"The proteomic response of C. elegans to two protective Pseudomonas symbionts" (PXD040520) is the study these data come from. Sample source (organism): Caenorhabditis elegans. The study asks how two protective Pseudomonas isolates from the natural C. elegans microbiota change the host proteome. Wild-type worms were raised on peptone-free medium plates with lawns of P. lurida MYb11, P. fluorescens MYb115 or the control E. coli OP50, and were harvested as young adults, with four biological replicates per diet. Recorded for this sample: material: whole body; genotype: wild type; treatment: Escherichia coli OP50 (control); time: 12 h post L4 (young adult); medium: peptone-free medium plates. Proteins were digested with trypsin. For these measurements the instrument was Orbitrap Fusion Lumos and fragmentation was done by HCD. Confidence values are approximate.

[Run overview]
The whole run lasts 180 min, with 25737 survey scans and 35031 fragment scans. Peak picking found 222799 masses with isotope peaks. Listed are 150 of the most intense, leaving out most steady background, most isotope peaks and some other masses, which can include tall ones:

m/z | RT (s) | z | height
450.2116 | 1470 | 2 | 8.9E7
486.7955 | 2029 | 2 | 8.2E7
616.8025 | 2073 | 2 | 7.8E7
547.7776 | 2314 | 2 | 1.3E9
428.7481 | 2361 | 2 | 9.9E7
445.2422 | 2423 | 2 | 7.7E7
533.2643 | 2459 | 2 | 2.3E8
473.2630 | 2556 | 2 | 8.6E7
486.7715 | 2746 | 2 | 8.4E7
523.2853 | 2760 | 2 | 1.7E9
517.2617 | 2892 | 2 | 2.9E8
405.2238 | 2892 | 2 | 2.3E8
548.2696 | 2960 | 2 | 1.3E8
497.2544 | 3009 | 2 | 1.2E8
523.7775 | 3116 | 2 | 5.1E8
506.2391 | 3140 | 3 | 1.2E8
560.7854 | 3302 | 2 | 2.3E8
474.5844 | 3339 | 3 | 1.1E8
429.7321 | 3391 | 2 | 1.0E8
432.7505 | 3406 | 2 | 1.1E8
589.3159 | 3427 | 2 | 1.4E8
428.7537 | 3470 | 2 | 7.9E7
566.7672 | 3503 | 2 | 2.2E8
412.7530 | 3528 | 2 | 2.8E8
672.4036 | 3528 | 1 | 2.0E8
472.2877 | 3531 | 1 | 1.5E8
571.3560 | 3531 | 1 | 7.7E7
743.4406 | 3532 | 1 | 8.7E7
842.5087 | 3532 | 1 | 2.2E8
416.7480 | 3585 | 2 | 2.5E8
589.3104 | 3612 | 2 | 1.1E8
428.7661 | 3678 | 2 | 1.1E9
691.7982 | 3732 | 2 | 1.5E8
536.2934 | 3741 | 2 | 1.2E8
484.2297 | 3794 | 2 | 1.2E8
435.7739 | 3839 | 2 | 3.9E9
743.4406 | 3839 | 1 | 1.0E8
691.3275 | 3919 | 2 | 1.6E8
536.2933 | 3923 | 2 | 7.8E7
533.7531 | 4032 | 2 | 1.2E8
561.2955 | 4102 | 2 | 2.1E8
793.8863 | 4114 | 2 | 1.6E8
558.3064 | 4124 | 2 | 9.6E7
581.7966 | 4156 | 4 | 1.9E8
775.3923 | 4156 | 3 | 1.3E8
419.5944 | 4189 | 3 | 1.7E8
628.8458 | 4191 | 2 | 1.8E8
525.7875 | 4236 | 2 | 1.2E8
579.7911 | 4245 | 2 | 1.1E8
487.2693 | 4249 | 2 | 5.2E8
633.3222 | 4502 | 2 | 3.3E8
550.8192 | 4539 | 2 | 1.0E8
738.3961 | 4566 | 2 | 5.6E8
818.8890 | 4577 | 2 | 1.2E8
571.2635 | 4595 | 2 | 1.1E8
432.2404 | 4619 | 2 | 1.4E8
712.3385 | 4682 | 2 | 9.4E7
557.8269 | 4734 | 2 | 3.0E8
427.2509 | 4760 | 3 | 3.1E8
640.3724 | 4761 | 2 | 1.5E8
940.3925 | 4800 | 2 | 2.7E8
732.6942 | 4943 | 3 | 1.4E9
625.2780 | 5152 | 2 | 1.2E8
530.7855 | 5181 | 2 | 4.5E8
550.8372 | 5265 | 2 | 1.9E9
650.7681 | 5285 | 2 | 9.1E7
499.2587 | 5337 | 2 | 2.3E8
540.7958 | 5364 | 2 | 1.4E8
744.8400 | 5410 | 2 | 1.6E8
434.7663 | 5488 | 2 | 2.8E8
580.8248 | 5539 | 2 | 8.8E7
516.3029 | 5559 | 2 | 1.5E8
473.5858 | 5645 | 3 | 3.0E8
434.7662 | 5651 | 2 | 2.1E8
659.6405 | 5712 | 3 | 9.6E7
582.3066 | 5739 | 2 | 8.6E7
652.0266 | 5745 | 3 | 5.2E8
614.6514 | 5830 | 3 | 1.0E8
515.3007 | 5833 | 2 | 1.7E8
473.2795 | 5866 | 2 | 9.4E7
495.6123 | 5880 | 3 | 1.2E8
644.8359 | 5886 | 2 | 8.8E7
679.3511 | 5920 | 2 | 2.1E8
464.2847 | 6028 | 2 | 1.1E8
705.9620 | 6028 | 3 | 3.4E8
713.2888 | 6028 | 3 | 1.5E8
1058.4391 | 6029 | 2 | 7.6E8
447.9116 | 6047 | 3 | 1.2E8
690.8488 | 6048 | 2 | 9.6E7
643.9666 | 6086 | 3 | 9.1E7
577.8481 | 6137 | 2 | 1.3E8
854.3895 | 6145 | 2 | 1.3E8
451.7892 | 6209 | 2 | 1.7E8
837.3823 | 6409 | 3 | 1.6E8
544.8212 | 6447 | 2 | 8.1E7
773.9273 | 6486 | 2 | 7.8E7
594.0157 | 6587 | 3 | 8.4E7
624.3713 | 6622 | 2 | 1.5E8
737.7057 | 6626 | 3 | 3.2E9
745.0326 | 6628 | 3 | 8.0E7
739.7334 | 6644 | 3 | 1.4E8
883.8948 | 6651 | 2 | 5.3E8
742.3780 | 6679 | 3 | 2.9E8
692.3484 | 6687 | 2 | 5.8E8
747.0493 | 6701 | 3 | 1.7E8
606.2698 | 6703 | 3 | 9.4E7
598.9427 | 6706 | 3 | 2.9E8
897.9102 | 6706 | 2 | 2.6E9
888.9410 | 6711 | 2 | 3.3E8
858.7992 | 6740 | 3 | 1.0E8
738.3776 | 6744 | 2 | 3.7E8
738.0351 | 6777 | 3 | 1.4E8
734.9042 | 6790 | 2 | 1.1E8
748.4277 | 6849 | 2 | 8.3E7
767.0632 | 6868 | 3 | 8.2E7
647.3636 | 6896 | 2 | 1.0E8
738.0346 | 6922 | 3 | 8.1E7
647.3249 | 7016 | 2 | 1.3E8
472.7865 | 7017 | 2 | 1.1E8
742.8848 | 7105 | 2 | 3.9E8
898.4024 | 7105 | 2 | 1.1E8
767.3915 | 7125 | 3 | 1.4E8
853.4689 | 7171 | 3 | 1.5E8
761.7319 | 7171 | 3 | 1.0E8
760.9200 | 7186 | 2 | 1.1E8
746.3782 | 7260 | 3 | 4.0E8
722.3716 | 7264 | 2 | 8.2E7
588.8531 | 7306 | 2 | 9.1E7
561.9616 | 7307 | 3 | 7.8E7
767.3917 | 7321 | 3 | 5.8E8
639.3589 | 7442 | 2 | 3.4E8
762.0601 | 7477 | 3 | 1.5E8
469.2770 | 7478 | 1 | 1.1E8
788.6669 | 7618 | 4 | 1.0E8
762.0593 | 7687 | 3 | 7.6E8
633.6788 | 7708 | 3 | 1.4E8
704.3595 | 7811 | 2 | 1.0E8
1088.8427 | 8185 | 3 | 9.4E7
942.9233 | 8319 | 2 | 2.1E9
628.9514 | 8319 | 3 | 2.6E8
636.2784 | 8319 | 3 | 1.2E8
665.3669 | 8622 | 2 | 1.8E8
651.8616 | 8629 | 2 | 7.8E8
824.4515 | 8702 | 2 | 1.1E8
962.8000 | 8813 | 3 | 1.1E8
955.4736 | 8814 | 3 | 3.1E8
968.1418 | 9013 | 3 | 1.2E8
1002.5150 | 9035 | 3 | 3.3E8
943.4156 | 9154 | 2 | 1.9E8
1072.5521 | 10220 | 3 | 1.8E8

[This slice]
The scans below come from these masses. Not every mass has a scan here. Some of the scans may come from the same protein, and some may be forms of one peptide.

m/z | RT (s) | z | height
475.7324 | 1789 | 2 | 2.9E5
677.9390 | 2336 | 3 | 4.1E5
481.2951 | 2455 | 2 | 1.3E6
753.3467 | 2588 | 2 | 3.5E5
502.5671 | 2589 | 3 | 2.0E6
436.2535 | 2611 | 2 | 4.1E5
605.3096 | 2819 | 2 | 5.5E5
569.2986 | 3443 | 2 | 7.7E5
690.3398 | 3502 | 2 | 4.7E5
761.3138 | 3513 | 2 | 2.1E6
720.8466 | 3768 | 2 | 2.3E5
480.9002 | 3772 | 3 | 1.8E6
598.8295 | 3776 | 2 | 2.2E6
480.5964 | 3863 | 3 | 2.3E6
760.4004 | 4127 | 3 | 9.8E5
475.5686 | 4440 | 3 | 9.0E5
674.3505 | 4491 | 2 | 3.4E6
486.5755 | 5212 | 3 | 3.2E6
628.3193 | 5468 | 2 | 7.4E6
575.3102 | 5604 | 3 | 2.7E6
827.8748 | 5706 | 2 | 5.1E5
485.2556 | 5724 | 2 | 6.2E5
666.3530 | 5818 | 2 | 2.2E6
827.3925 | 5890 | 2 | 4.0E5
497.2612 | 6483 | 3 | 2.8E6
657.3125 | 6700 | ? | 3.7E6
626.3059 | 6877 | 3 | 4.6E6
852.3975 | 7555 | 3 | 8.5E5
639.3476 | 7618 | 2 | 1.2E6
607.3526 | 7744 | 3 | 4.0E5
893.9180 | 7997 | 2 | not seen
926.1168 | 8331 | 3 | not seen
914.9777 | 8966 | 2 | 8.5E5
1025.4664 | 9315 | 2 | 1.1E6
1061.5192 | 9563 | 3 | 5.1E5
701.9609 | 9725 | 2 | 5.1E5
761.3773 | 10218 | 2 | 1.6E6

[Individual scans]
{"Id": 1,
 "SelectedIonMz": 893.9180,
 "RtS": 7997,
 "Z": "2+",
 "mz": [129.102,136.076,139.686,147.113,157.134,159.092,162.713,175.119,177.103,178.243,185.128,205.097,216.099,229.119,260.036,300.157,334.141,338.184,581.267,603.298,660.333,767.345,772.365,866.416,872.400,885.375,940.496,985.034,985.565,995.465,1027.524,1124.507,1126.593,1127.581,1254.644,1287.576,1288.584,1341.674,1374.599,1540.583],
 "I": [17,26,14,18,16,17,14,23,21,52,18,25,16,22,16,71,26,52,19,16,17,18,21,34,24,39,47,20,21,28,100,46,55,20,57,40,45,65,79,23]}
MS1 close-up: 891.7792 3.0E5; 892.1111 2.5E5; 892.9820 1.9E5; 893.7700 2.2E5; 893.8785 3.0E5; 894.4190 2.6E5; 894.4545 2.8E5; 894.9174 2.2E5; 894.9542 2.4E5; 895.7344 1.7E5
Fragment matches: 175.119 is y1; 338.184 is y2; 581.267 is y4; 767.345 is y5; 866.416 is y6; 995.465 is y7; 1124.507 is y8; 1287.576 is y9; 1374.599 is y10; 185.128 is b2; 300.157 is b3; 157.134 is a2; 136.076 is imm. Y; 159.092 is imm. W; 1288.584 is y9 M+1
Interpretation: ALDISYEEVWQDYR
Match confidence: high
From: Methionine aminopeptidase 2 (map-2, H1UBK1)

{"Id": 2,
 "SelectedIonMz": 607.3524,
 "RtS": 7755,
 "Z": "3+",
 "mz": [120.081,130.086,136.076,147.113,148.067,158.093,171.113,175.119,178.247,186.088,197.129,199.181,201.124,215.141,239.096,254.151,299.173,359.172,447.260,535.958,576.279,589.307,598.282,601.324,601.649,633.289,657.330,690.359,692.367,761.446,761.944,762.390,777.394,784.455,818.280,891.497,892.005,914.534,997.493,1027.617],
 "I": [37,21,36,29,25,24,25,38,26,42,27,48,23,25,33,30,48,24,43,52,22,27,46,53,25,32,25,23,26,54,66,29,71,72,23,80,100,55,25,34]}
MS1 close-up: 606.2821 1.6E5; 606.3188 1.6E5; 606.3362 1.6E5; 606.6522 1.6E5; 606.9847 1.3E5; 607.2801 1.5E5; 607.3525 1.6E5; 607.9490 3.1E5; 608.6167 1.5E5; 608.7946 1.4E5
Fragment matches: 147.113 is y1; 914.534 is y9; 1027.617 is y10; 761.446 is y14 2+; 186.088 is b2; 299.173 is b3; 130.086 is y1-NH3; 158.093 is a2; 120.081 is imm. F; 761.944 is y14 2+ M+1
Interpretation: NALPLFHLAGVQVDVVK
Match confidence: fairly high
From: Uncharacterized protein F52C9.3 (F52C9.3, Q10123)

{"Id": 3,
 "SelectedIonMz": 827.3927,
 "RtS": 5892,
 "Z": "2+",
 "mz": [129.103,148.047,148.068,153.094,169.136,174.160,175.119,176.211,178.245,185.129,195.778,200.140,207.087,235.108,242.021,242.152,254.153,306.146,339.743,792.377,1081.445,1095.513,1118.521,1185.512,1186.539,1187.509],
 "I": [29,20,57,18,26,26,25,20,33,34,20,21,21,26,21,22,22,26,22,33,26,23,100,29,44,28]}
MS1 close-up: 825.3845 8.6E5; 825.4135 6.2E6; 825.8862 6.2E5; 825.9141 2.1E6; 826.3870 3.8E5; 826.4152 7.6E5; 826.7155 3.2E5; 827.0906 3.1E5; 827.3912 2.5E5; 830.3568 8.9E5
Fragment matches: none made
Interpretation: not identified

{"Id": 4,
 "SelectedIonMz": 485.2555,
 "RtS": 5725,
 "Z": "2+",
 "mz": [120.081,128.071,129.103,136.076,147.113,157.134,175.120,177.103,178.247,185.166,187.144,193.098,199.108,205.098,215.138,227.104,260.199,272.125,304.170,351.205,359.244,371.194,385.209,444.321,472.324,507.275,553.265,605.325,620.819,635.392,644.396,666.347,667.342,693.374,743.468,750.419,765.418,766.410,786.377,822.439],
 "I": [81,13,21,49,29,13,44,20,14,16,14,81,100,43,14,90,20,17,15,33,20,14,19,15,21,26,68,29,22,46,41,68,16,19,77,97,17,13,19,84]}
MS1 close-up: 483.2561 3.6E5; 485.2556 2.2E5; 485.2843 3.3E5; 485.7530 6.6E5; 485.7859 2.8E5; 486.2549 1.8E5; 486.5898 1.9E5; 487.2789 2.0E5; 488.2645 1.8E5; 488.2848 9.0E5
Fragment matches: 147.113 is y1; 351.205 is y3; 553.265 is y5; 666.347 is y6; 765.418 is y7; 822.439 is y8; 205.098 is b2; 304.170 is b3; 129.103 is y1-H2O; 177.103 is a2; 120.081 is imm. F
Interpretation: FGVISDGFK
Match confidence: high
From: Uncharacterized protein F52C9.3 (F52C9.3, Q10123)
Probable second peptide in the scan: GYDYLALR (2+, m/z 485.75): 175.120 is y1; 359.244 is y3; 472.324 is y4; 635.392 is y5; 750.419 is y6

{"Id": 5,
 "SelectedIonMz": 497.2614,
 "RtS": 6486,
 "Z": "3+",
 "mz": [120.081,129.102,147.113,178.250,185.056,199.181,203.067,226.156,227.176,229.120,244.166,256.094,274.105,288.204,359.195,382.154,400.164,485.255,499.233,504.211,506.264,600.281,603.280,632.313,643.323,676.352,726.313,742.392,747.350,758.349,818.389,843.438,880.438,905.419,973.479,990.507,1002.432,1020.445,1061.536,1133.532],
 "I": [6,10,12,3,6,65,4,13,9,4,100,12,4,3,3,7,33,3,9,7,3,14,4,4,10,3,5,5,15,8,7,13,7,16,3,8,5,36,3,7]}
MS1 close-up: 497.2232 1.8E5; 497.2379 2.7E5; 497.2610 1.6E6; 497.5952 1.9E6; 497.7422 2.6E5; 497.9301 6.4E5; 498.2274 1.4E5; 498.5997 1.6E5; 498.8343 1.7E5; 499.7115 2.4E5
Fragment matches: 147.113 is y1; 244.166 is y2; 359.195 is y3; 506.264 is y4; 643.323 is y5; 742.392 is y6; 843.438 is y7; 990.507 is y8; 1061.536 is y9; 227.176 is b2; 129.102 is y1-H2O; 226.156 is y2-H2O; 973.479 is y8-NH3; 199.181 is a2; 185.056 is int. DS-H2O; 203.067 is int. DS; 229.120 is int. ID; 256.094 is int. DSA-H2O; 274.105 is int. DSA; 400.164 is int. HFD; 485.255 is int. FTVH; 499.233 is int. VHFD; 120.081 is imm. F
Interpretation: LIDSAFTVHFDPK
Match confidence: high
From: Methionine aminopeptidase 2 (map-2, H1UBK1)

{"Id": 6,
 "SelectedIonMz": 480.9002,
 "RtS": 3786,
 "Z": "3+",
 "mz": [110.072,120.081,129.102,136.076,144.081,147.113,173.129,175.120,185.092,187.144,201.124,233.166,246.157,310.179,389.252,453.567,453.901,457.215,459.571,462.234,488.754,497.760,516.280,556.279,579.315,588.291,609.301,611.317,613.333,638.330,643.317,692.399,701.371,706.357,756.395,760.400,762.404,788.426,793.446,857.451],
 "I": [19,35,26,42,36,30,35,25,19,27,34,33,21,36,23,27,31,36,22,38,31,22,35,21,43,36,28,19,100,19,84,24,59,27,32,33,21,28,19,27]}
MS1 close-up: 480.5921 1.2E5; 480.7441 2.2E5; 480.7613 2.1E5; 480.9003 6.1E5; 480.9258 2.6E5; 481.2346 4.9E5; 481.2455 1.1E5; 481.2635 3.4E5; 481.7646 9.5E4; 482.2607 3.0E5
Fragment matches: 147.113 is y1; 310.179 is y2; 457.215 is y3; 556.279 is y4; 643.317 is y5; 756.395 is y6; 857.451 is y7; 497.760 is y8 2+; 129.102 is y1-H2O; 579.315 is y5-CH4SO; 692.399 is y6-CH4SO; 793.446 is y7-CH4SO; 488.754 is y8-H2O 2+; 638.330 is y11-H2O 2+; 459.571 is p-CH4SO 3+; 110.072 is imm. H; 136.076 is imm. Y
Interpretation: M(+15.99)EGIHTLSVM(+15.99)YK
Match confidence: high
From: Calponin-homology (CH) domain-containing protein (fln-1, U4PBJ9)

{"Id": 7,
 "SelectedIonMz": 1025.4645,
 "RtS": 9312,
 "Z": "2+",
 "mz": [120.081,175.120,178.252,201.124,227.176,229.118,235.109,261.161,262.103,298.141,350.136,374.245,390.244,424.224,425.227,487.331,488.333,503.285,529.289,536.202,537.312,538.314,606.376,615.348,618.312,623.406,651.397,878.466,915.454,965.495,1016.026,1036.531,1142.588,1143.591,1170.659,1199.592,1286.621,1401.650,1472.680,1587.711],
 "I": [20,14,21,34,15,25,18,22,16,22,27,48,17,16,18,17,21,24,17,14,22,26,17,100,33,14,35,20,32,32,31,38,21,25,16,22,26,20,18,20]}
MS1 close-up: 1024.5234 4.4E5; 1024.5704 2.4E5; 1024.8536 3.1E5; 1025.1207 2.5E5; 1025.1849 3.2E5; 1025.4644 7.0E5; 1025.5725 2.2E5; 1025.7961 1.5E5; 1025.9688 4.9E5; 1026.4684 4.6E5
Fragment matches: 503.285 is y4; 618.312 is y5; 878.466 is y7; 965.495 is y8; 1036.531 is y9; 1199.592 is y10; 1286.621 is y11; 1401.650 is y12; 1472.680 is y13; 1587.711 is y14; 229.118 is b2; 298.141 is b3-H2O; 201.124 is a2; 350.136 is int. SFD; 120.081 is imm. F
Interpretation: DISFDADSYASFIDLQDK
Match confidence: high
From: Phenylalanine--tRNA ligase beta subunit (fars-3, Q19713)

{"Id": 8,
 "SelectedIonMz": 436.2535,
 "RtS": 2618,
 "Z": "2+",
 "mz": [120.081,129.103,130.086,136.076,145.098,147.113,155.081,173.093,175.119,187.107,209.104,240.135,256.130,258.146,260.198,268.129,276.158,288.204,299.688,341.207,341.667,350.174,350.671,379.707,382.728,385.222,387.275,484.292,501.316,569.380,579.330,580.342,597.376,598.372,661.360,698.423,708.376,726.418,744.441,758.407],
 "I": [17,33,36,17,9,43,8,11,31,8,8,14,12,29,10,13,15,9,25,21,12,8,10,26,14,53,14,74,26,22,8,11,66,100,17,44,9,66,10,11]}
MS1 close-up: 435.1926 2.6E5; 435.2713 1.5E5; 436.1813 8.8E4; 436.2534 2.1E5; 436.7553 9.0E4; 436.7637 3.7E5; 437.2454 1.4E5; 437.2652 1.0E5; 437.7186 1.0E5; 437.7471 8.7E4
Fragment matches: 175.119 is y1; 288.204 is y2; 387.275 is y3; 501.316 is y4; 598.372 is y5; 299.688 is y5 2+; 173.093 is b2; 484.292 is y4-NH3; 341.207 is y6-H2O 2+; 155.081 is b2-H2O; 256.130 is b3-H2O; 145.098 is a2
Interpretation: ATTPNVLR
Match confidence: fairly high
From: Delta(24)-sterol reductase homolog dhcr-24 (dhcr-24, O17397)

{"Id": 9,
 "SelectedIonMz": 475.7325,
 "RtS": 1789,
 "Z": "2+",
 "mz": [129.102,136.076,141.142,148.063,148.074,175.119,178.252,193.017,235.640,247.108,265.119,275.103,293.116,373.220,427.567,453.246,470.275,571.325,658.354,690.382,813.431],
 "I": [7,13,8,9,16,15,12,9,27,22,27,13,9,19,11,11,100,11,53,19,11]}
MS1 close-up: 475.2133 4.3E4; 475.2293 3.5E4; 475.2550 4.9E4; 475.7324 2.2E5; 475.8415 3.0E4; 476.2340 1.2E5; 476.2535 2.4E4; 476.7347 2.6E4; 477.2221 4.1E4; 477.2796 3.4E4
Fragment matches: 175.119 is y1; 373.220 is y3; 470.275 is y4; 235.640 is y4 2+; 571.325 is y5; 658.354 is y6; 293.116 is b2; 453.246 is y4-NH3; 275.103 is b2-H2O; 265.119 is a2; 136.076 is imm. Y
Interpretation: EYSTPPTR
Match confidence: high
From: Aggrecan core protein (CELE_T23E7.2, H2KZS2)

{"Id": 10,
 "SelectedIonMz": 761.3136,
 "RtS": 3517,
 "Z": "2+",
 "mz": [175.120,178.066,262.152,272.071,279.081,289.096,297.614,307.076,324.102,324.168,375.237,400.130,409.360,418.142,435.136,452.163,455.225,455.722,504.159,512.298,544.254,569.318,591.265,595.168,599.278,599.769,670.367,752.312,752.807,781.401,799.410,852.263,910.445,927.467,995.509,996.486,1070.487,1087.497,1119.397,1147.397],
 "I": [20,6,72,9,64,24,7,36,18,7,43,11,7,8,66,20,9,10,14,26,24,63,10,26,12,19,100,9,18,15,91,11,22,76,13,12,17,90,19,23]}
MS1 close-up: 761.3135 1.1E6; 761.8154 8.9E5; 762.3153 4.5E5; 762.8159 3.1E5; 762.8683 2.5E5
Fragment matches: 175.120 is y1; 262.152 is y2; 375.237 is y3; 512.298 is y4; 569.318 is y5; 670.367 is y6; 799.410 is y7; 927.467 is y8; 1087.497 is y9; 544.254 is y9 2+; 307.076 is b2; 435.136 is b3; 595.168 is b4; 852.263 is b6; 1147.397 is b9; 781.401 is y7-H2O; 910.445 is y8-NH3; 455.722 is y8-NH3 2+; 599.278 is y10-H2O 2+; 599.769 is y10-NH3 2+; 279.081 is a2; 1119.397 is a9; 752.312 is p-H2O 2+; 752.807 is p-NH3 2+; 289.096 is int. QC(+57.02); 400.130 is int. C(+57.02)QE-H2O; 418.142 is int. C(+57.02)QE; 452.163 is int. YQC(+57.02)
Interpretation: C(+39.99)YQC(+57.02)QETGHISR
Match confidence: medium
From: CCHC-type domain-containing protein (CELE_K08D12.3, Q966I7), if the peptide is right

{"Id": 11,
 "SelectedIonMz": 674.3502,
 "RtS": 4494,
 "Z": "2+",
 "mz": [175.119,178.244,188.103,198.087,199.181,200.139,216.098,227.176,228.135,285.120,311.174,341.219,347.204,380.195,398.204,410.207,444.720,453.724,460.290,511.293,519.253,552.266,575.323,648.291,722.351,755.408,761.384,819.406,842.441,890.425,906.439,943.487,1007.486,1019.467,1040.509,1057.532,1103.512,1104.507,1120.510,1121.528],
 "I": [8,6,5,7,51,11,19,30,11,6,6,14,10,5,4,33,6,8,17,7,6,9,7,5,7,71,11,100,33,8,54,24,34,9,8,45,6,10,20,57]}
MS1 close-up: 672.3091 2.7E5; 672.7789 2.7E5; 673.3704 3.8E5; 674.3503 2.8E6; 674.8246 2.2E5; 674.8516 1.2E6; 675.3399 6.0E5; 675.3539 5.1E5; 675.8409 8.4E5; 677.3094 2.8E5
Fragment matches: 175.119 is y1; 347.204 is y3; 460.290 is y4; 722.351 is y6; 819.406 is y7; 410.207 is y7 2+; 906.439 is y8; 453.724 is y8 2+; 1007.486 is y9; 1121.528 is y10; 227.176 is b2; 341.219 is b3; 755.408 is y7-CH4SO; 842.441 is y8-CH4SO; 444.720 is y8-H2O 2+; 943.487 is y9-CH4SO; 1057.532 is y10-CH4SO; 1103.512 is y10-H2O; 1104.507 is y10-NH3; 552.266 is y10-H2O 2+; 511.293 is b5-H2O; 199.181 is a2; 188.103 is int. NT-CO; 198.087 is int. NT-H2O; 200.139 is int. LN-CO; 216.098 is int. NT; 228.135 is int. LN
Interpretation: LLNTSPM(+15.99)DITAR
Match confidence: high
From: Calponin-homology (CH) domain-containing protein (fln-1, U4PBJ9)

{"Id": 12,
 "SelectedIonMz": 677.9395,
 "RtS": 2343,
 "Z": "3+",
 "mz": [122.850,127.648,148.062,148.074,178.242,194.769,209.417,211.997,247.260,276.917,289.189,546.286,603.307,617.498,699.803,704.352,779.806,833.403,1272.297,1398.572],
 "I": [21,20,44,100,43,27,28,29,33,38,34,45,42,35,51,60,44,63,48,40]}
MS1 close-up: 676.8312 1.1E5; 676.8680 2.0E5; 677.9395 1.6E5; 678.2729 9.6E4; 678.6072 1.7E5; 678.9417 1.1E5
Fragment matches: 546.286 is y4; 603.307 is y5; 704.352 is y6; 833.403 is y7; 1398.572 is y11; 699.803 is y11 2+; 779.806 is y12 2+
Interpretation: GGGGGSTC(+57.02)YNC(+57.02)QETGHFSR
Match confidence: fairly high
From: CCHC-type domain-containing protein (CELE_K08D12.3, Q966I7)

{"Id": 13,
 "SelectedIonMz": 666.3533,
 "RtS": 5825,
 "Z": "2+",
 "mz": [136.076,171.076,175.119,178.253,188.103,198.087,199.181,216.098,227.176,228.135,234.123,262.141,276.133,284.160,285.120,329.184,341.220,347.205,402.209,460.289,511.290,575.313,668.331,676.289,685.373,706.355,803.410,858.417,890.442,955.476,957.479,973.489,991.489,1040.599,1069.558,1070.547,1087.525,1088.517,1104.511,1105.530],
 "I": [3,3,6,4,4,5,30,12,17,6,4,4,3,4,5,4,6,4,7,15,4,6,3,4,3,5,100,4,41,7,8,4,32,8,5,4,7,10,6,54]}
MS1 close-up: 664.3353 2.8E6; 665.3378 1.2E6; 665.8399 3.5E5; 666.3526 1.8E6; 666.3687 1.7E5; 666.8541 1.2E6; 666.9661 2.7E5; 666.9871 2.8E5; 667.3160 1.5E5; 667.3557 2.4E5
Relative to scan 11, the neutral mass is about 15.99 Da lighter. Shared peaks include scan 11's b2, b3, y1, y3 and y4. Shifted by that mass, divided by the ion's charge: that scan's y6 to 706.355, y7 to 803.410, y7 2+ to 402.209, y8 to 890.442, y9 to 991.489.
Fragment matches: 175.119 is y1; 347.205 is y3; 460.289 is y4; 575.313 is y5; 706.355 is y6; 803.410 is y7; 402.209 is y7 2+; 890.442 is y8; 991.489 is y9; 1105.530 is y10; 227.176 is b2; 341.220 is b3; 973.489 is y9-H2O; 1087.525 is y10-H2O; 1088.517 is y10-NH3; 511.290 is b5-H2O; 199.181 is a2; 188.103 is int. NT-CO; 198.087 is int. NT-H2O; 216.098 is int. NT; 228.135 is int. LN; 329.184 is int. LNT
Interpretation: LLNTSPMDITAR
Match confidence: high
From: Calponin-homology (CH) domain-containing protein (fln-1, U4PBJ9)

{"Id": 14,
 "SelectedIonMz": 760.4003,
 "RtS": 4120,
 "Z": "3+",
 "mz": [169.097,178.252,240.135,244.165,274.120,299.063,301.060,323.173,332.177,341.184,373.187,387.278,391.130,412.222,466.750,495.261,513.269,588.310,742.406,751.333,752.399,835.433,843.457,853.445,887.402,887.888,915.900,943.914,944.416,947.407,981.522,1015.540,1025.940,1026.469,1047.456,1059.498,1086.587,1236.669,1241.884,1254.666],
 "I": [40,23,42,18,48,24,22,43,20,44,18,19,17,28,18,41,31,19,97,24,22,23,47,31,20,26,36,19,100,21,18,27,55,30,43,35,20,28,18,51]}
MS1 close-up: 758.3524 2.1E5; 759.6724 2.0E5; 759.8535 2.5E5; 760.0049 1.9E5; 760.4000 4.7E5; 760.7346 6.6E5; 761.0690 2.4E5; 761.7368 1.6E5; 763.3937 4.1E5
Fragment matches: 244.165 is y2; 742.406 is y8; 843.457 is y9; 1015.540 is y11; 1086.587 is y12; 1254.666 is y14; 835.433 is y19 2+; 341.184 is b4; 412.222 is b5; 513.269 is b6; 752.399 is b9; 853.445 is b10; 1236.669 is y14-H2O; 323.173 is b4-H2O; 495.261 is b6-H2O; 169.097 is int. PA; 240.135 is int. PAA
Interpretation: ATPAATPAATATPAATATPAATGTPK
Match confidence: fairly high
From: Aggrecan core protein (CELE_T23E7.2, H2KZS2)

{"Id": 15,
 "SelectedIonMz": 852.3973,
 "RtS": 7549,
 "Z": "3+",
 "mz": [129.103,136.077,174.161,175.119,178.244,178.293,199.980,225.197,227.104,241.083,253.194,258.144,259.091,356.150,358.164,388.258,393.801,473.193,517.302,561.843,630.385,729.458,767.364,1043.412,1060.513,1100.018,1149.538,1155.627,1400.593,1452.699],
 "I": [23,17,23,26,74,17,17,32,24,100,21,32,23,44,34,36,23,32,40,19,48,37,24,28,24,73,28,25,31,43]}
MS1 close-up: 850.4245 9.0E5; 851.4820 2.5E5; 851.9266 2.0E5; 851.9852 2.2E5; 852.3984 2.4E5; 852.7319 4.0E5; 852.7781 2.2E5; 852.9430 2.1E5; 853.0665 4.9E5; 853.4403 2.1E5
Fragment matches: 388.258 is y3; 517.302 is y4; 630.385 is y5; 729.458 is y6; 1155.627 is y10; 259.091 is b2; 358.164 is b3; 473.193 is b4; 1400.593 is b12; 129.103 is y1-H2O; 258.144 is y2-NH3; 241.083 is b2-H2O; 356.150 is int. PEE
Interpretation: (+42.01)-SEVDAQEEFHDAPEEAVIEIQK
Match confidence: fairly high
From: Aggrecan core protein (CELE_T23E7.2, H2KZS2)

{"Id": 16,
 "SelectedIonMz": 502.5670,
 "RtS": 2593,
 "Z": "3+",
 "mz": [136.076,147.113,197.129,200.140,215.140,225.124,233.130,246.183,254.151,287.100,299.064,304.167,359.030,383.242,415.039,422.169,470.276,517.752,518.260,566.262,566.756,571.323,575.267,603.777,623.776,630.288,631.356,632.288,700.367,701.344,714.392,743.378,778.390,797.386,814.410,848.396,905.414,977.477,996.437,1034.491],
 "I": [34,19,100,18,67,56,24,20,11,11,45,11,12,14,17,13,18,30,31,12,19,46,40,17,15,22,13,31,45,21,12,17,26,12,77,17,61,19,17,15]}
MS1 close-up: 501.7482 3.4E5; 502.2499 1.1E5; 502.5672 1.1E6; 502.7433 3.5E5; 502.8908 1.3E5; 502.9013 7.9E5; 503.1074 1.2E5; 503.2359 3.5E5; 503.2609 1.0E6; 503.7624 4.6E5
Fragment matches: 147.113 is y1; 246.183 is y2; 383.242 is y3; 470.276 is y4; 571.323 is y5; 700.367 is y6; 814.410 is y7; 977.477 is y8; 1034.491 is y9; 517.752 is y9 2+; 575.267 is y10 2+; 603.777 is y11 2+; 632.288 is y12 2+; 797.386 is y7-NH3; 566.262 is y10-H2O 2+; 566.756 is y10-NH3 2+; 623.776 is y12-NH3 2+; 225.124 is b2-H2O; 215.140 is a2; 287.100 is int. GGN(+0.98)G; 136.076 is imm. Y
Interpretation: ELGGN(+0.98)GYNETSHVK
Match confidence: high
From: Calponin-homology (CH) domain-containing protein (fln-1, U4PBJ9)

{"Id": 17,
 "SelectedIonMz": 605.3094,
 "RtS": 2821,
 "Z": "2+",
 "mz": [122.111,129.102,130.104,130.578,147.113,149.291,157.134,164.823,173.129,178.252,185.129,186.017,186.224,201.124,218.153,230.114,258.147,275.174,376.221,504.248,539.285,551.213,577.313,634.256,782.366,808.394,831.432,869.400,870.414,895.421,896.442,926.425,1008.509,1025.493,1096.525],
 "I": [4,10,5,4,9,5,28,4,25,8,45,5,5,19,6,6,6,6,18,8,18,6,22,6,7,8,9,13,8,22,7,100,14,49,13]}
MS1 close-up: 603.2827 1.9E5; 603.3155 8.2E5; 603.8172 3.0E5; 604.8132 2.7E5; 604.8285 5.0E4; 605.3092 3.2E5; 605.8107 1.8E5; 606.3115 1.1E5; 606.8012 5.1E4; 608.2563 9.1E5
Fragment matches: 147.113 is y1; 275.174 is y2; 376.221 is y3; 539.285 is y4; 782.366 is y6; 869.400 is y7; 926.425 is y8; 1025.493 is y9; 1096.525 is y10; 185.129 is b2; 129.102 is y1-H2O; 258.147 is y2-NH3; 504.248 is y9-H2O 2+; 157.134 is a2; 230.114 is int. TQ
Interpretation: LAVGSNEYTQK
Match confidence: high
From: Uncharacterized protein F23B12.7 (F23B12.7, Q19753)

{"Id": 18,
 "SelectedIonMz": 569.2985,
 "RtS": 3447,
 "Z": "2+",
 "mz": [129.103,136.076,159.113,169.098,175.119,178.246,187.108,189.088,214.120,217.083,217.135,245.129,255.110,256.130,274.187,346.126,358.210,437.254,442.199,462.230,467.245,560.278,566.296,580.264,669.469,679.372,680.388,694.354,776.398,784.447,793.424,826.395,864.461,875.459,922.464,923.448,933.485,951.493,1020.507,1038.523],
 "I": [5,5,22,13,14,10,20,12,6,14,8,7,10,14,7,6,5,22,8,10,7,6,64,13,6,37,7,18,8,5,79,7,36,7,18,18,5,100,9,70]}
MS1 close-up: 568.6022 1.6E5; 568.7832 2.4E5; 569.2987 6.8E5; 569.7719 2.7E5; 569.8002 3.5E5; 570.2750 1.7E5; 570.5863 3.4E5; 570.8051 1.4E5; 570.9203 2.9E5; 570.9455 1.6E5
Fragment matches: 175.119 is y1; 274.187 is y2; 437.254 is y3; 566.296 is y4; 679.372 is y5; 793.424 is y6; 864.461 is y7; 951.493 is y8; 1038.523 is y9; 187.108 is b2; 776.398 is y6-NH3; 933.485 is y8-H2O; 467.245 is y8-H2O 2+; 1020.507 is y9-H2O; 169.098 is b2-H2O; 256.130 is b3-H2O; 442.199 is b5-NH3; 159.113 is a2; 136.076 is imm. Y
Interpretation: VSSANIEYVR
Match confidence: high
From: Choline/carnitine acyltransferase domain-containing protein (CELE_T20B3.1, A0A486WVT5)

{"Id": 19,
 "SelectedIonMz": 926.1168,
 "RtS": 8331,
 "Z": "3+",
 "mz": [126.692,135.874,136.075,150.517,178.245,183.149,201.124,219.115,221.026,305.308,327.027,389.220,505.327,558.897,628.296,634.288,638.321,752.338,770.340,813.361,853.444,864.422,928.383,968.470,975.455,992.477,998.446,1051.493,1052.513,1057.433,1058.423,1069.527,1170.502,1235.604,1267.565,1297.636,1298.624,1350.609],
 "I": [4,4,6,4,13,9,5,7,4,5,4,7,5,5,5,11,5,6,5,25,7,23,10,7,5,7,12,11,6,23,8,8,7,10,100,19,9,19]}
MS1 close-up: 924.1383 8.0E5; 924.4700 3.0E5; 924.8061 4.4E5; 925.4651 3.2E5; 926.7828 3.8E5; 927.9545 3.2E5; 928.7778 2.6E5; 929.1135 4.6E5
Fragment matches: 813.361 is y7; 928.383 is y8; 1057.433 is y9; 1170.502 is y10; 1267.565 is y11; 634.288 is y11 2+; 853.444 is b8; 968.470 is b9; 1069.527 is b10; 1297.636 is b12; 1051.493 is b10-H2O; 201.124 is int. VT; 136.075 is imm. Y
Interpretation: VVTPNNEVDTIDIVPIEDGESYAMR
Match confidence: fairly high
From: Calponin-homology (CH) domain-containing protein (fln-1, U4PBJ9)

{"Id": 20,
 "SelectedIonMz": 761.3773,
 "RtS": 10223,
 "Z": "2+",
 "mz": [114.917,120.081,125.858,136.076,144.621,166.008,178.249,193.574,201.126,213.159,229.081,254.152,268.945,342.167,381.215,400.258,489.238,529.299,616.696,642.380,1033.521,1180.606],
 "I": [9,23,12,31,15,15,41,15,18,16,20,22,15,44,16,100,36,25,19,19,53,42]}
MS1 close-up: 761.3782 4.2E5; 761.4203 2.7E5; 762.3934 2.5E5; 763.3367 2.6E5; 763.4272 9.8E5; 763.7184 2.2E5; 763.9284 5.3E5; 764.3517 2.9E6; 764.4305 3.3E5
Fragment matches: 400.258 is y4; 529.299 is y5; 642.380 is y6; 1033.521 is y9; 1180.606 is y10; 229.081 is b2; 342.167 is b3; 489.238 is b4; 254.152 is int. PGV; 120.081 is imm. F
Interpretation: (+42.01)-ADLFDEFIEPGVK
Match confidence: high
From: mRNA transport homolog 4 (mtr-4, Q23223)

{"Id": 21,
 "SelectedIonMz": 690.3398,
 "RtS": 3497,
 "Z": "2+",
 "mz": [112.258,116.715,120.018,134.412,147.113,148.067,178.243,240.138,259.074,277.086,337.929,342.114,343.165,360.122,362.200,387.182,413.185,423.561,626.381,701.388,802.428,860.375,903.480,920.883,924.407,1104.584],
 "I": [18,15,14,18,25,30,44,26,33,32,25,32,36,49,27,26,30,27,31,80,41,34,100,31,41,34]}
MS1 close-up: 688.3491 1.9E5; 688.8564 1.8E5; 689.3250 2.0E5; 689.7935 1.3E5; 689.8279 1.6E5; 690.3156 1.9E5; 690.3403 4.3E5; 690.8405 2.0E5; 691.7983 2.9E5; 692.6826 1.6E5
Fragment matches: 147.113 is y1; 362.200 is y3; 701.388 is y6; 802.428 is y7; 903.480 is y8; 277.086 is b2; 259.074 is b2-H2O; 360.122 is b3-H2O
Interpretation: EM(+15.99)TVTTPEINTK
Match confidence: high
From: Phenylalanine--tRNA ligase beta subunit (fars-3, Q19713)

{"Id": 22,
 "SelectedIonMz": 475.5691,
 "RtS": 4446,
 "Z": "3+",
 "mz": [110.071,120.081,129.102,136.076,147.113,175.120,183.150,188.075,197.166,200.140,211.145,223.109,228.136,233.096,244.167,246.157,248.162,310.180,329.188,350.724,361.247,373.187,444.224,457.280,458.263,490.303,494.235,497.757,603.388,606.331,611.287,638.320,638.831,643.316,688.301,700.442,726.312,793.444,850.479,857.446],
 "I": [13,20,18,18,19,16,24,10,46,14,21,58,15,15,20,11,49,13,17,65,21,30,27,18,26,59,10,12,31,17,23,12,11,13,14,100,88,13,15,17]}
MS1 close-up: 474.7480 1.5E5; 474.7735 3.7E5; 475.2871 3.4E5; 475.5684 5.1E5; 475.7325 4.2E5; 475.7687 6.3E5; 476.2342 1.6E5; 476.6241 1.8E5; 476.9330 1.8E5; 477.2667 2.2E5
Relative to scan 6, this peptide measures about 15.99 Da lighter. Shared peaks include that scan's y1, y2, y5, y7 and y8 2+.
Fragment matches: 147.113 is y1; 310.180 is y2; 643.316 is y5; 857.446 is y7; 497.757 is y8 2+; 129.102 is y1-H2O; 793.444 is y7-CH4SO; 638.320 is y11-H2O 2+; 233.096 is a2; 110.071 is imm. H; 136.076 is imm. Y
Interpretation: MEGIHTLSVM(+15.99)YK
Match confidence: fairly high
From: Calponin-homology (CH) domain-containing protein (fln-1, U4PBJ9)

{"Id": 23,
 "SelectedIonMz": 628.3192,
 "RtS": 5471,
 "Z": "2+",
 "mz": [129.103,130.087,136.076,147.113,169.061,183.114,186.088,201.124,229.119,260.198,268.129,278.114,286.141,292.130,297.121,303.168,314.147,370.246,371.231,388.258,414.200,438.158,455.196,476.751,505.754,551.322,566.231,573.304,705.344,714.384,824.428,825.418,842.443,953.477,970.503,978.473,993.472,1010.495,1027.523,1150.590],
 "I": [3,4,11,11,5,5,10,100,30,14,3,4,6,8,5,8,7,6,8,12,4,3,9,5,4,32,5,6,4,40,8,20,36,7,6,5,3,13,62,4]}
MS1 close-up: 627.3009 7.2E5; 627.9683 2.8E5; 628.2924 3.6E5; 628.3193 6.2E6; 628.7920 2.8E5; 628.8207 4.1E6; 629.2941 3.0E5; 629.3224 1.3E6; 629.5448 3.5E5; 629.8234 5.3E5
Fragment matches: 147.113 is y1; 260.198 is y2; 388.258 is y3; 551.322 is y4; 714.384 is y5; 842.443 is y6; 970.503 is y7; 1027.523 is y8; 229.119 is b2; 286.141 is b3; 414.200 is b4; 129.103 is y1-H2O; 130.087 is y1-NH3; 370.246 is y3-H2O; 371.231 is y3-NH3; 825.418 is y6-NH3; 953.477 is y7-NH3; 1010.495 is y8-NH3; 505.754 is y8-NH3 2+; 268.129 is b3-H2O; 201.124 is a2; 186.088 is int. GQ; 292.130 is int. QY; 314.147 is int. GQQ; 455.196 is int. QYY; 136.076 is imm. Y
Interpretation: DLGQQYYQLK
Match confidence: high
From: Calponin-homology (CH) domain-containing protein (fln-1, U4PBJ9)

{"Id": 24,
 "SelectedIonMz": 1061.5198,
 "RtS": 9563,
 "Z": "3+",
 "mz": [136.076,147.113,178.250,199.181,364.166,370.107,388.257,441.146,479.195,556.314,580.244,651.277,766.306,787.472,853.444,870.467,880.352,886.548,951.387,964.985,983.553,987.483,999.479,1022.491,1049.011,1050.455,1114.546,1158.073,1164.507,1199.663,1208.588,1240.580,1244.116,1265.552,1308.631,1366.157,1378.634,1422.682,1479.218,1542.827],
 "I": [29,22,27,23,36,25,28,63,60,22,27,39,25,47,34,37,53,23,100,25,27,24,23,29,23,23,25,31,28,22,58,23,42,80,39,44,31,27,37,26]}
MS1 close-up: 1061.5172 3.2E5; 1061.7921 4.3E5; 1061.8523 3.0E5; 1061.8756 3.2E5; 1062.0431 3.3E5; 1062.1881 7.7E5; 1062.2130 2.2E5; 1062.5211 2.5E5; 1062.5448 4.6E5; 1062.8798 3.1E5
Fragment matches: 147.113 is y1; 364.166 is y3; 479.195 is y4; 580.244 is y5; 651.277 is y6; 766.306 is y7; 880.352 is y8; 951.387 is y9; 1050.455 is y10; 1164.507 is y11; 1265.552 is y12; 1378.634 is y13; 556.314 is b5; 870.467 is b8; 983.553 is b9; 853.444 is b8-NH3; 136.076 is imm. Y
Interpretation: VLNTQSNILIGC(+57.02)VQTYITNVANDATN(+0.98)GC(+57.02)K
Match confidence: high
From: DUF19 domain-containing protein (nspg-9, O17954)

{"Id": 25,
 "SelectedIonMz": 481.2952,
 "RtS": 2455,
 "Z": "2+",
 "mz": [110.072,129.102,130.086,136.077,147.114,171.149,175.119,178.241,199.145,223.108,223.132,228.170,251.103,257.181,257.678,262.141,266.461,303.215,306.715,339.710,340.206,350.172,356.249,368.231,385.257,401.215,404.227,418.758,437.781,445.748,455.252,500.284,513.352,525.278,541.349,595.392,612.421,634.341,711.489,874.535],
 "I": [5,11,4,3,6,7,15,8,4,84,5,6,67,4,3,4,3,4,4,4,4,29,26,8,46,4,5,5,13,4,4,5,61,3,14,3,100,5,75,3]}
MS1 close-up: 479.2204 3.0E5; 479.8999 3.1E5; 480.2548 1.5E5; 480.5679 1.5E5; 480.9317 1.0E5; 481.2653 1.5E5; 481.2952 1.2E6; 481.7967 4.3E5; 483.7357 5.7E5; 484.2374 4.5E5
Fragment matches: 175.119 is y1; 385.257 is y3; 513.352 is y4; 257.181 is y4 2+; 612.421 is y5; 306.715 is y5 2+; 711.489 is y6; 356.249 is y6 2+; 437.781 is y7 2+; 251.103 is b2; 350.172 is b3; 368.231 is y3-NH3; 595.392 is y5-NH3; 223.108 is a2; 171.149 is int. VV-CO; 199.145 is int. VV; 228.170 is int. VK; 136.077 is imm. Y
Interpretation: SYVVKPIR
Match confidence: high
From: Methionine aminopeptidase 2 (map-2, H1UBK1)

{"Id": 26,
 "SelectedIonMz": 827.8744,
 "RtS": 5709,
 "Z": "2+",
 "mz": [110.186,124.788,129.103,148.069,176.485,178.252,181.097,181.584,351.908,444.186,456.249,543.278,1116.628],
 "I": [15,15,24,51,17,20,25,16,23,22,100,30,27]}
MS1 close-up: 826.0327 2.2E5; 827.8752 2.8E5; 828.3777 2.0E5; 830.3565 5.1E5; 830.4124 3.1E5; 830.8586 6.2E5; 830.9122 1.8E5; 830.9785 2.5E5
Fragment matches: 456.249 is y4; 543.278 is y5; 129.103 is y1-H2O; 181.097 is b2-CH4SO
Interpretation: M(+15.99)PTATSFSSWSPPDK
Match confidence: low
From: Aggrecan core protein (CELE_T23E7.2, H2KZS2), if the peptide is right

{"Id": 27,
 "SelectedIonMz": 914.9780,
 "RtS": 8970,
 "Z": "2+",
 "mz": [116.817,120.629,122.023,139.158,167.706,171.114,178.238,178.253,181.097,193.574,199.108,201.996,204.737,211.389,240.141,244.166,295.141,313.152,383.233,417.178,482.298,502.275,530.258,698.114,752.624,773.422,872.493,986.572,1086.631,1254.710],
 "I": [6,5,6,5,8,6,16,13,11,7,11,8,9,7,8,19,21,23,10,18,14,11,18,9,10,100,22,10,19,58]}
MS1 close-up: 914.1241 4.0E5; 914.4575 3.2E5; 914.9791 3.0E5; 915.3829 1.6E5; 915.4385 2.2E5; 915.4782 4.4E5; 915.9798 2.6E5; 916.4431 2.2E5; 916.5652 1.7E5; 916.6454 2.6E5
Fragment matches: 244.166 is y2; 773.422 is y7; 872.493 is y8; 1086.631 is y10; 1254.710 is y12; 171.114 is int. PT-CO; 181.097 is int. PT-H2O; 199.108 is int. PT; 295.141 is int. PTN-H2O; 313.152 is int. PTN; 383.233 is int. PATL; 417.178 is int. PGFD; 482.298 is int. PATLV
Interpretation: FDPTNPATLVPGFDLPK
Match confidence: fairly high
From: mRNA transport homolog 4 (mtr-4, Q23223)

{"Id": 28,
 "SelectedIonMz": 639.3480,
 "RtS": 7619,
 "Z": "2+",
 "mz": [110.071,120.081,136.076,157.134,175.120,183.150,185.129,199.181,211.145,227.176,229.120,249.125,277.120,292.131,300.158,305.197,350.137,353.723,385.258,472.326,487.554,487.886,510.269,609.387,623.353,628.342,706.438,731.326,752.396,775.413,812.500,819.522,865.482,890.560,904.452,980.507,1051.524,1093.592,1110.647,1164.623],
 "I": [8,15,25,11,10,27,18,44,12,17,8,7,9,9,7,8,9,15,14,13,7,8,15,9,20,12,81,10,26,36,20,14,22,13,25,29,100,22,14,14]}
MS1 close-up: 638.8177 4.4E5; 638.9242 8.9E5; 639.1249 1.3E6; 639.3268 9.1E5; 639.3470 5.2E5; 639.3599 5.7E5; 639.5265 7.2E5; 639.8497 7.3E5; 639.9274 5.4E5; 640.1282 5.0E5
Fragment matches: 175.120 is y1; 385.258 is y3; 628.342 is y5; 775.413 is y6; 904.452 is y7; 1051.524 is y8; 227.176 is b2; 199.181 is a2; 120.081 is imm. F
Interpretation: LIFEFNEPLR
Match confidence: high
From: Choline/carnitine acyltransferase domain-containing protein (CELE_T20B3.1, A0A486WVT5)
Probable second peptide in the scan: LALDLEIATYR (2+, m/z 639.36): 185.129 is b2; 510.269 is y4; 623.353 is y5; 752.396 is y6; 865.482 is y7; 980.507 is y8; 1093.592 is y9; 1164.623 is y10

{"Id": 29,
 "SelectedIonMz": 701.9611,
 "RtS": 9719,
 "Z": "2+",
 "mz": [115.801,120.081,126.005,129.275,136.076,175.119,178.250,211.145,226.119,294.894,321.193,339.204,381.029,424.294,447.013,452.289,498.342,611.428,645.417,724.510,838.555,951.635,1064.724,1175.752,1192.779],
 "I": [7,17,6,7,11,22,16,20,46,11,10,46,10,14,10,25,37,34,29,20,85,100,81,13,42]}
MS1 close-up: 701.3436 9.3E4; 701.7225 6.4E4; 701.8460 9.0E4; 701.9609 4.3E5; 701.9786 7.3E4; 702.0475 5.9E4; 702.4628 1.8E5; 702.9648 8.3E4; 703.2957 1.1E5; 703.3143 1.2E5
Fragment matches: 175.119 is y1; 498.342 is y4; 611.428 is y5; 724.510 is y6; 838.555 is y7; 951.635 is y8; 1064.724 is y9; 1192.779 is y10; 645.417 is y11 2+; 211.145 is b2; 339.204 is b3; 452.289 is b4; 1175.752 is y10-NH3; 321.193 is b3-H2O; 424.294 is a4; 226.119 is int. PQ
Interpretation: LPQILNILPLLR
Match confidence: high
From: mRNA transport homolog 4 (mtr-4, Q23223)

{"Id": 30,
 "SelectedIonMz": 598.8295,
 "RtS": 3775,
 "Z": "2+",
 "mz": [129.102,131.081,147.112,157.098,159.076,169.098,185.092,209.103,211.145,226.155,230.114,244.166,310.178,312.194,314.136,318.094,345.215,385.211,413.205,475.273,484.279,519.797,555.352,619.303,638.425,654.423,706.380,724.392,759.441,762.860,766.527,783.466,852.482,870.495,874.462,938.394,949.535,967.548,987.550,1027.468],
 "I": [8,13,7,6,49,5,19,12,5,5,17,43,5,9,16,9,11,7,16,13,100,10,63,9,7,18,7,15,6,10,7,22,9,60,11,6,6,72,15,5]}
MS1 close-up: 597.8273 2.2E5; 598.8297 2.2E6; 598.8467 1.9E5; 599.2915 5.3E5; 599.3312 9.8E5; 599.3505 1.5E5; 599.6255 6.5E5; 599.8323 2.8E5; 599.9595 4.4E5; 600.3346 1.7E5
Fragment matches: 147.112 is y1; 244.166 is y2; 345.215 is y3; 555.352 is y5; 654.423 is y6; 783.466 is y7; 870.495 is y8; 967.548 is y9; 484.279 is y9 2+; 519.797 is y10 2+; 159.076 is b2; 230.114 is b3; 129.102 is y1-H2O; 226.155 is y2-H2O; 852.482 is y8-H2O; 949.535 is y9-H2O; 475.273 is y9-H2O 2+; 131.081 is a2; 157.098 is int. PS-CO; 169.098 is int. AP; 185.092 is int. PS; 211.145 is int. PL; 312.194 is int. PLT; 314.136 is int. PSE; 413.205 is int. PSEV
Interpretation: SAAPSEVPLTPK
Match confidence: high
From: Aggrecan core protein (CELE_T23E7.2, H2KZS2)

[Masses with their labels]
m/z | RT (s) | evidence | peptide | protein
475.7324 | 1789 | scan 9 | EYSTPPTR | Aggrecan core protein (H2KZS2)
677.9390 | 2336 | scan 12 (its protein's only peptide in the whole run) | GGGGGSTC(+57.02)YNC(+57.02)QETGHFSR | CCHC-type domain-containing protein (Q966I7) (rests on one peptide)
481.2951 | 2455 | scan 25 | SYVVKPIR | map-2
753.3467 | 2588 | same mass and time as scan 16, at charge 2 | ELGGN(+0.98)GYNETSHVK | fln-1
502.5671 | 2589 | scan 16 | ELGGN(+0.98)GYNETSHVK | fln-1
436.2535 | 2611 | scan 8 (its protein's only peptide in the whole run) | ATTPNVLR | dhcr-24 (rests on one peptide)
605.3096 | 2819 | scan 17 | LAVGSNEYTQK | F23B12.7
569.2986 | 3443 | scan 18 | VSSANIEYVR | Choline/carnitine acyltransferase domain-containing protein (A0A486WVT5)
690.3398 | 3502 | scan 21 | EM(+15.99)TVTTPEINTK | fars-3
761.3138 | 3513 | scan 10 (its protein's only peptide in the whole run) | C(+39.99)YQC(+57.02)QETGHISR (uncertain) | CCHC-type domain-containing protein (Q966I7), if the peptide is right (rests on one peptide)
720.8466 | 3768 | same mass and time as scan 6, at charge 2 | M(+15.99)EGIHTLSVM(+15.99)YK | fln-1
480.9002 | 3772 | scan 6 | M(+15.99)EGIHTLSVM(+15.99)YK | fln-1
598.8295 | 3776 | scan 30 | SAAPSEVPLTPK | Aggrecan core protein (H2KZS2)
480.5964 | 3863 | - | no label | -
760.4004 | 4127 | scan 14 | ATPAATPAATATPAATATPAATGTPK | Aggrecan core protein (H2KZS2)
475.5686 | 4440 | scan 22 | MEGIHTLSVM(+15.99)YK | fln-1
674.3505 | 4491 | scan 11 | LLNTSPM(+15.99)DITAR | fln-1
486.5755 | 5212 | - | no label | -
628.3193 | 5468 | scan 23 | DLGQQYYQLK | fln-1
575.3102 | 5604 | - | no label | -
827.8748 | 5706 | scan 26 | M(+15.99)PTATSFSSWSPPDK (uncertain) | Aggrecan core protein (H2KZS2), if the peptide is right
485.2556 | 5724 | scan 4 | FGVISDGFK | F52C9.3
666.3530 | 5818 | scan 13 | LLNTSPMDITAR | fln-1
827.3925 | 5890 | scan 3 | no label | -
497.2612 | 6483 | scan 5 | LIDSAFTVHFDPK | map-2
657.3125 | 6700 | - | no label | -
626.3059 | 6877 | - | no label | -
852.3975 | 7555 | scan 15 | (+42.01)-SEVDAQEEFHDAPEEAVIEIQK | Aggrecan core protein (H2KZS2)
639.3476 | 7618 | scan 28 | LIFEFNEPLR | Choline/carnitine acyltransferase domain-containing protein (A0A486WVT5)
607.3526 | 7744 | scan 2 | NALPLFHLAGVQVDVVK | F52C9.3
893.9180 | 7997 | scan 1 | ALDISYEEVWQDYR | map-2
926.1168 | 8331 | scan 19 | VVTPNNEVDTIDIVPIEDGESYAMR | fln-1
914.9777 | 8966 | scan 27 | FDPTNPATLVPGFDLPK | mtr-4
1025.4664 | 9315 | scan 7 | DISFDADSYASFIDLQDK | fars-3
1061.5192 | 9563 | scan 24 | VLNTQSNILIGC(+57.02)VQTYITNVANDATN(+0.98)GC(+57.02)K | nspg-9
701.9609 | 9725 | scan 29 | LPQILNILPLLR | mtr-4
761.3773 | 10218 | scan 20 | (+42.01)-ADLFDEFIEPGVK | mtr-4

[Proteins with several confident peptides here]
- Scans 1, 5 and 25: 3 peptides of Methionine aminopeptidase 2 (map-2, H1UBK1). These scans cover residues 145-158, 248-260 and 307-314 of its 468 residues.
- Scans 2 and 4: 2 peptides of Uncharacterized protein F52C9.3 (F52C9.3, Q10123). These scans cover residues 90-106 and 353-361 of its 439 residues.
- Scans 6, 11, 13, 16, 19, 22 and 23: 5 peptides of Calponin-homology (CH) domain-containing protein (fln-1, U4PBJ9). These scans cover residues 1782-1793, 1808-1817, 1822-1833, 1984-2008 and 2135-2148 of its 2259 residues.
- Scans 7 and 21: 2 peptides of Phenylalanine--tRNA ligase beta subunit (fars-3, Q19713). These scans cover residues 129-146 and 308-319 of its 591 residues.
- Scans 9, 14, 15 and 30: 4 peptides of Aggrecan core protein (CELE_T23E7.2, H2KZS2). These scans cover residues 2-23, 339-350, 409-434 and 732-739 of its 988 residues. Scan 26 may belong here too.
- Scans 18 and 28: 2 peptides of Choline/carnitine acyltransferase domain-containing protein (CELE_T20B3.1, A0A486WVT5). These scans cover residues 245-254 and 352-361 of its 610 residues.
- Scans 20, 27 and 29: 3 peptides of mRNA transport homolog 4 (mtr-4, Q23223). These scans cover residues 2-14, 425-436 and 692-708 of its 1026 residues.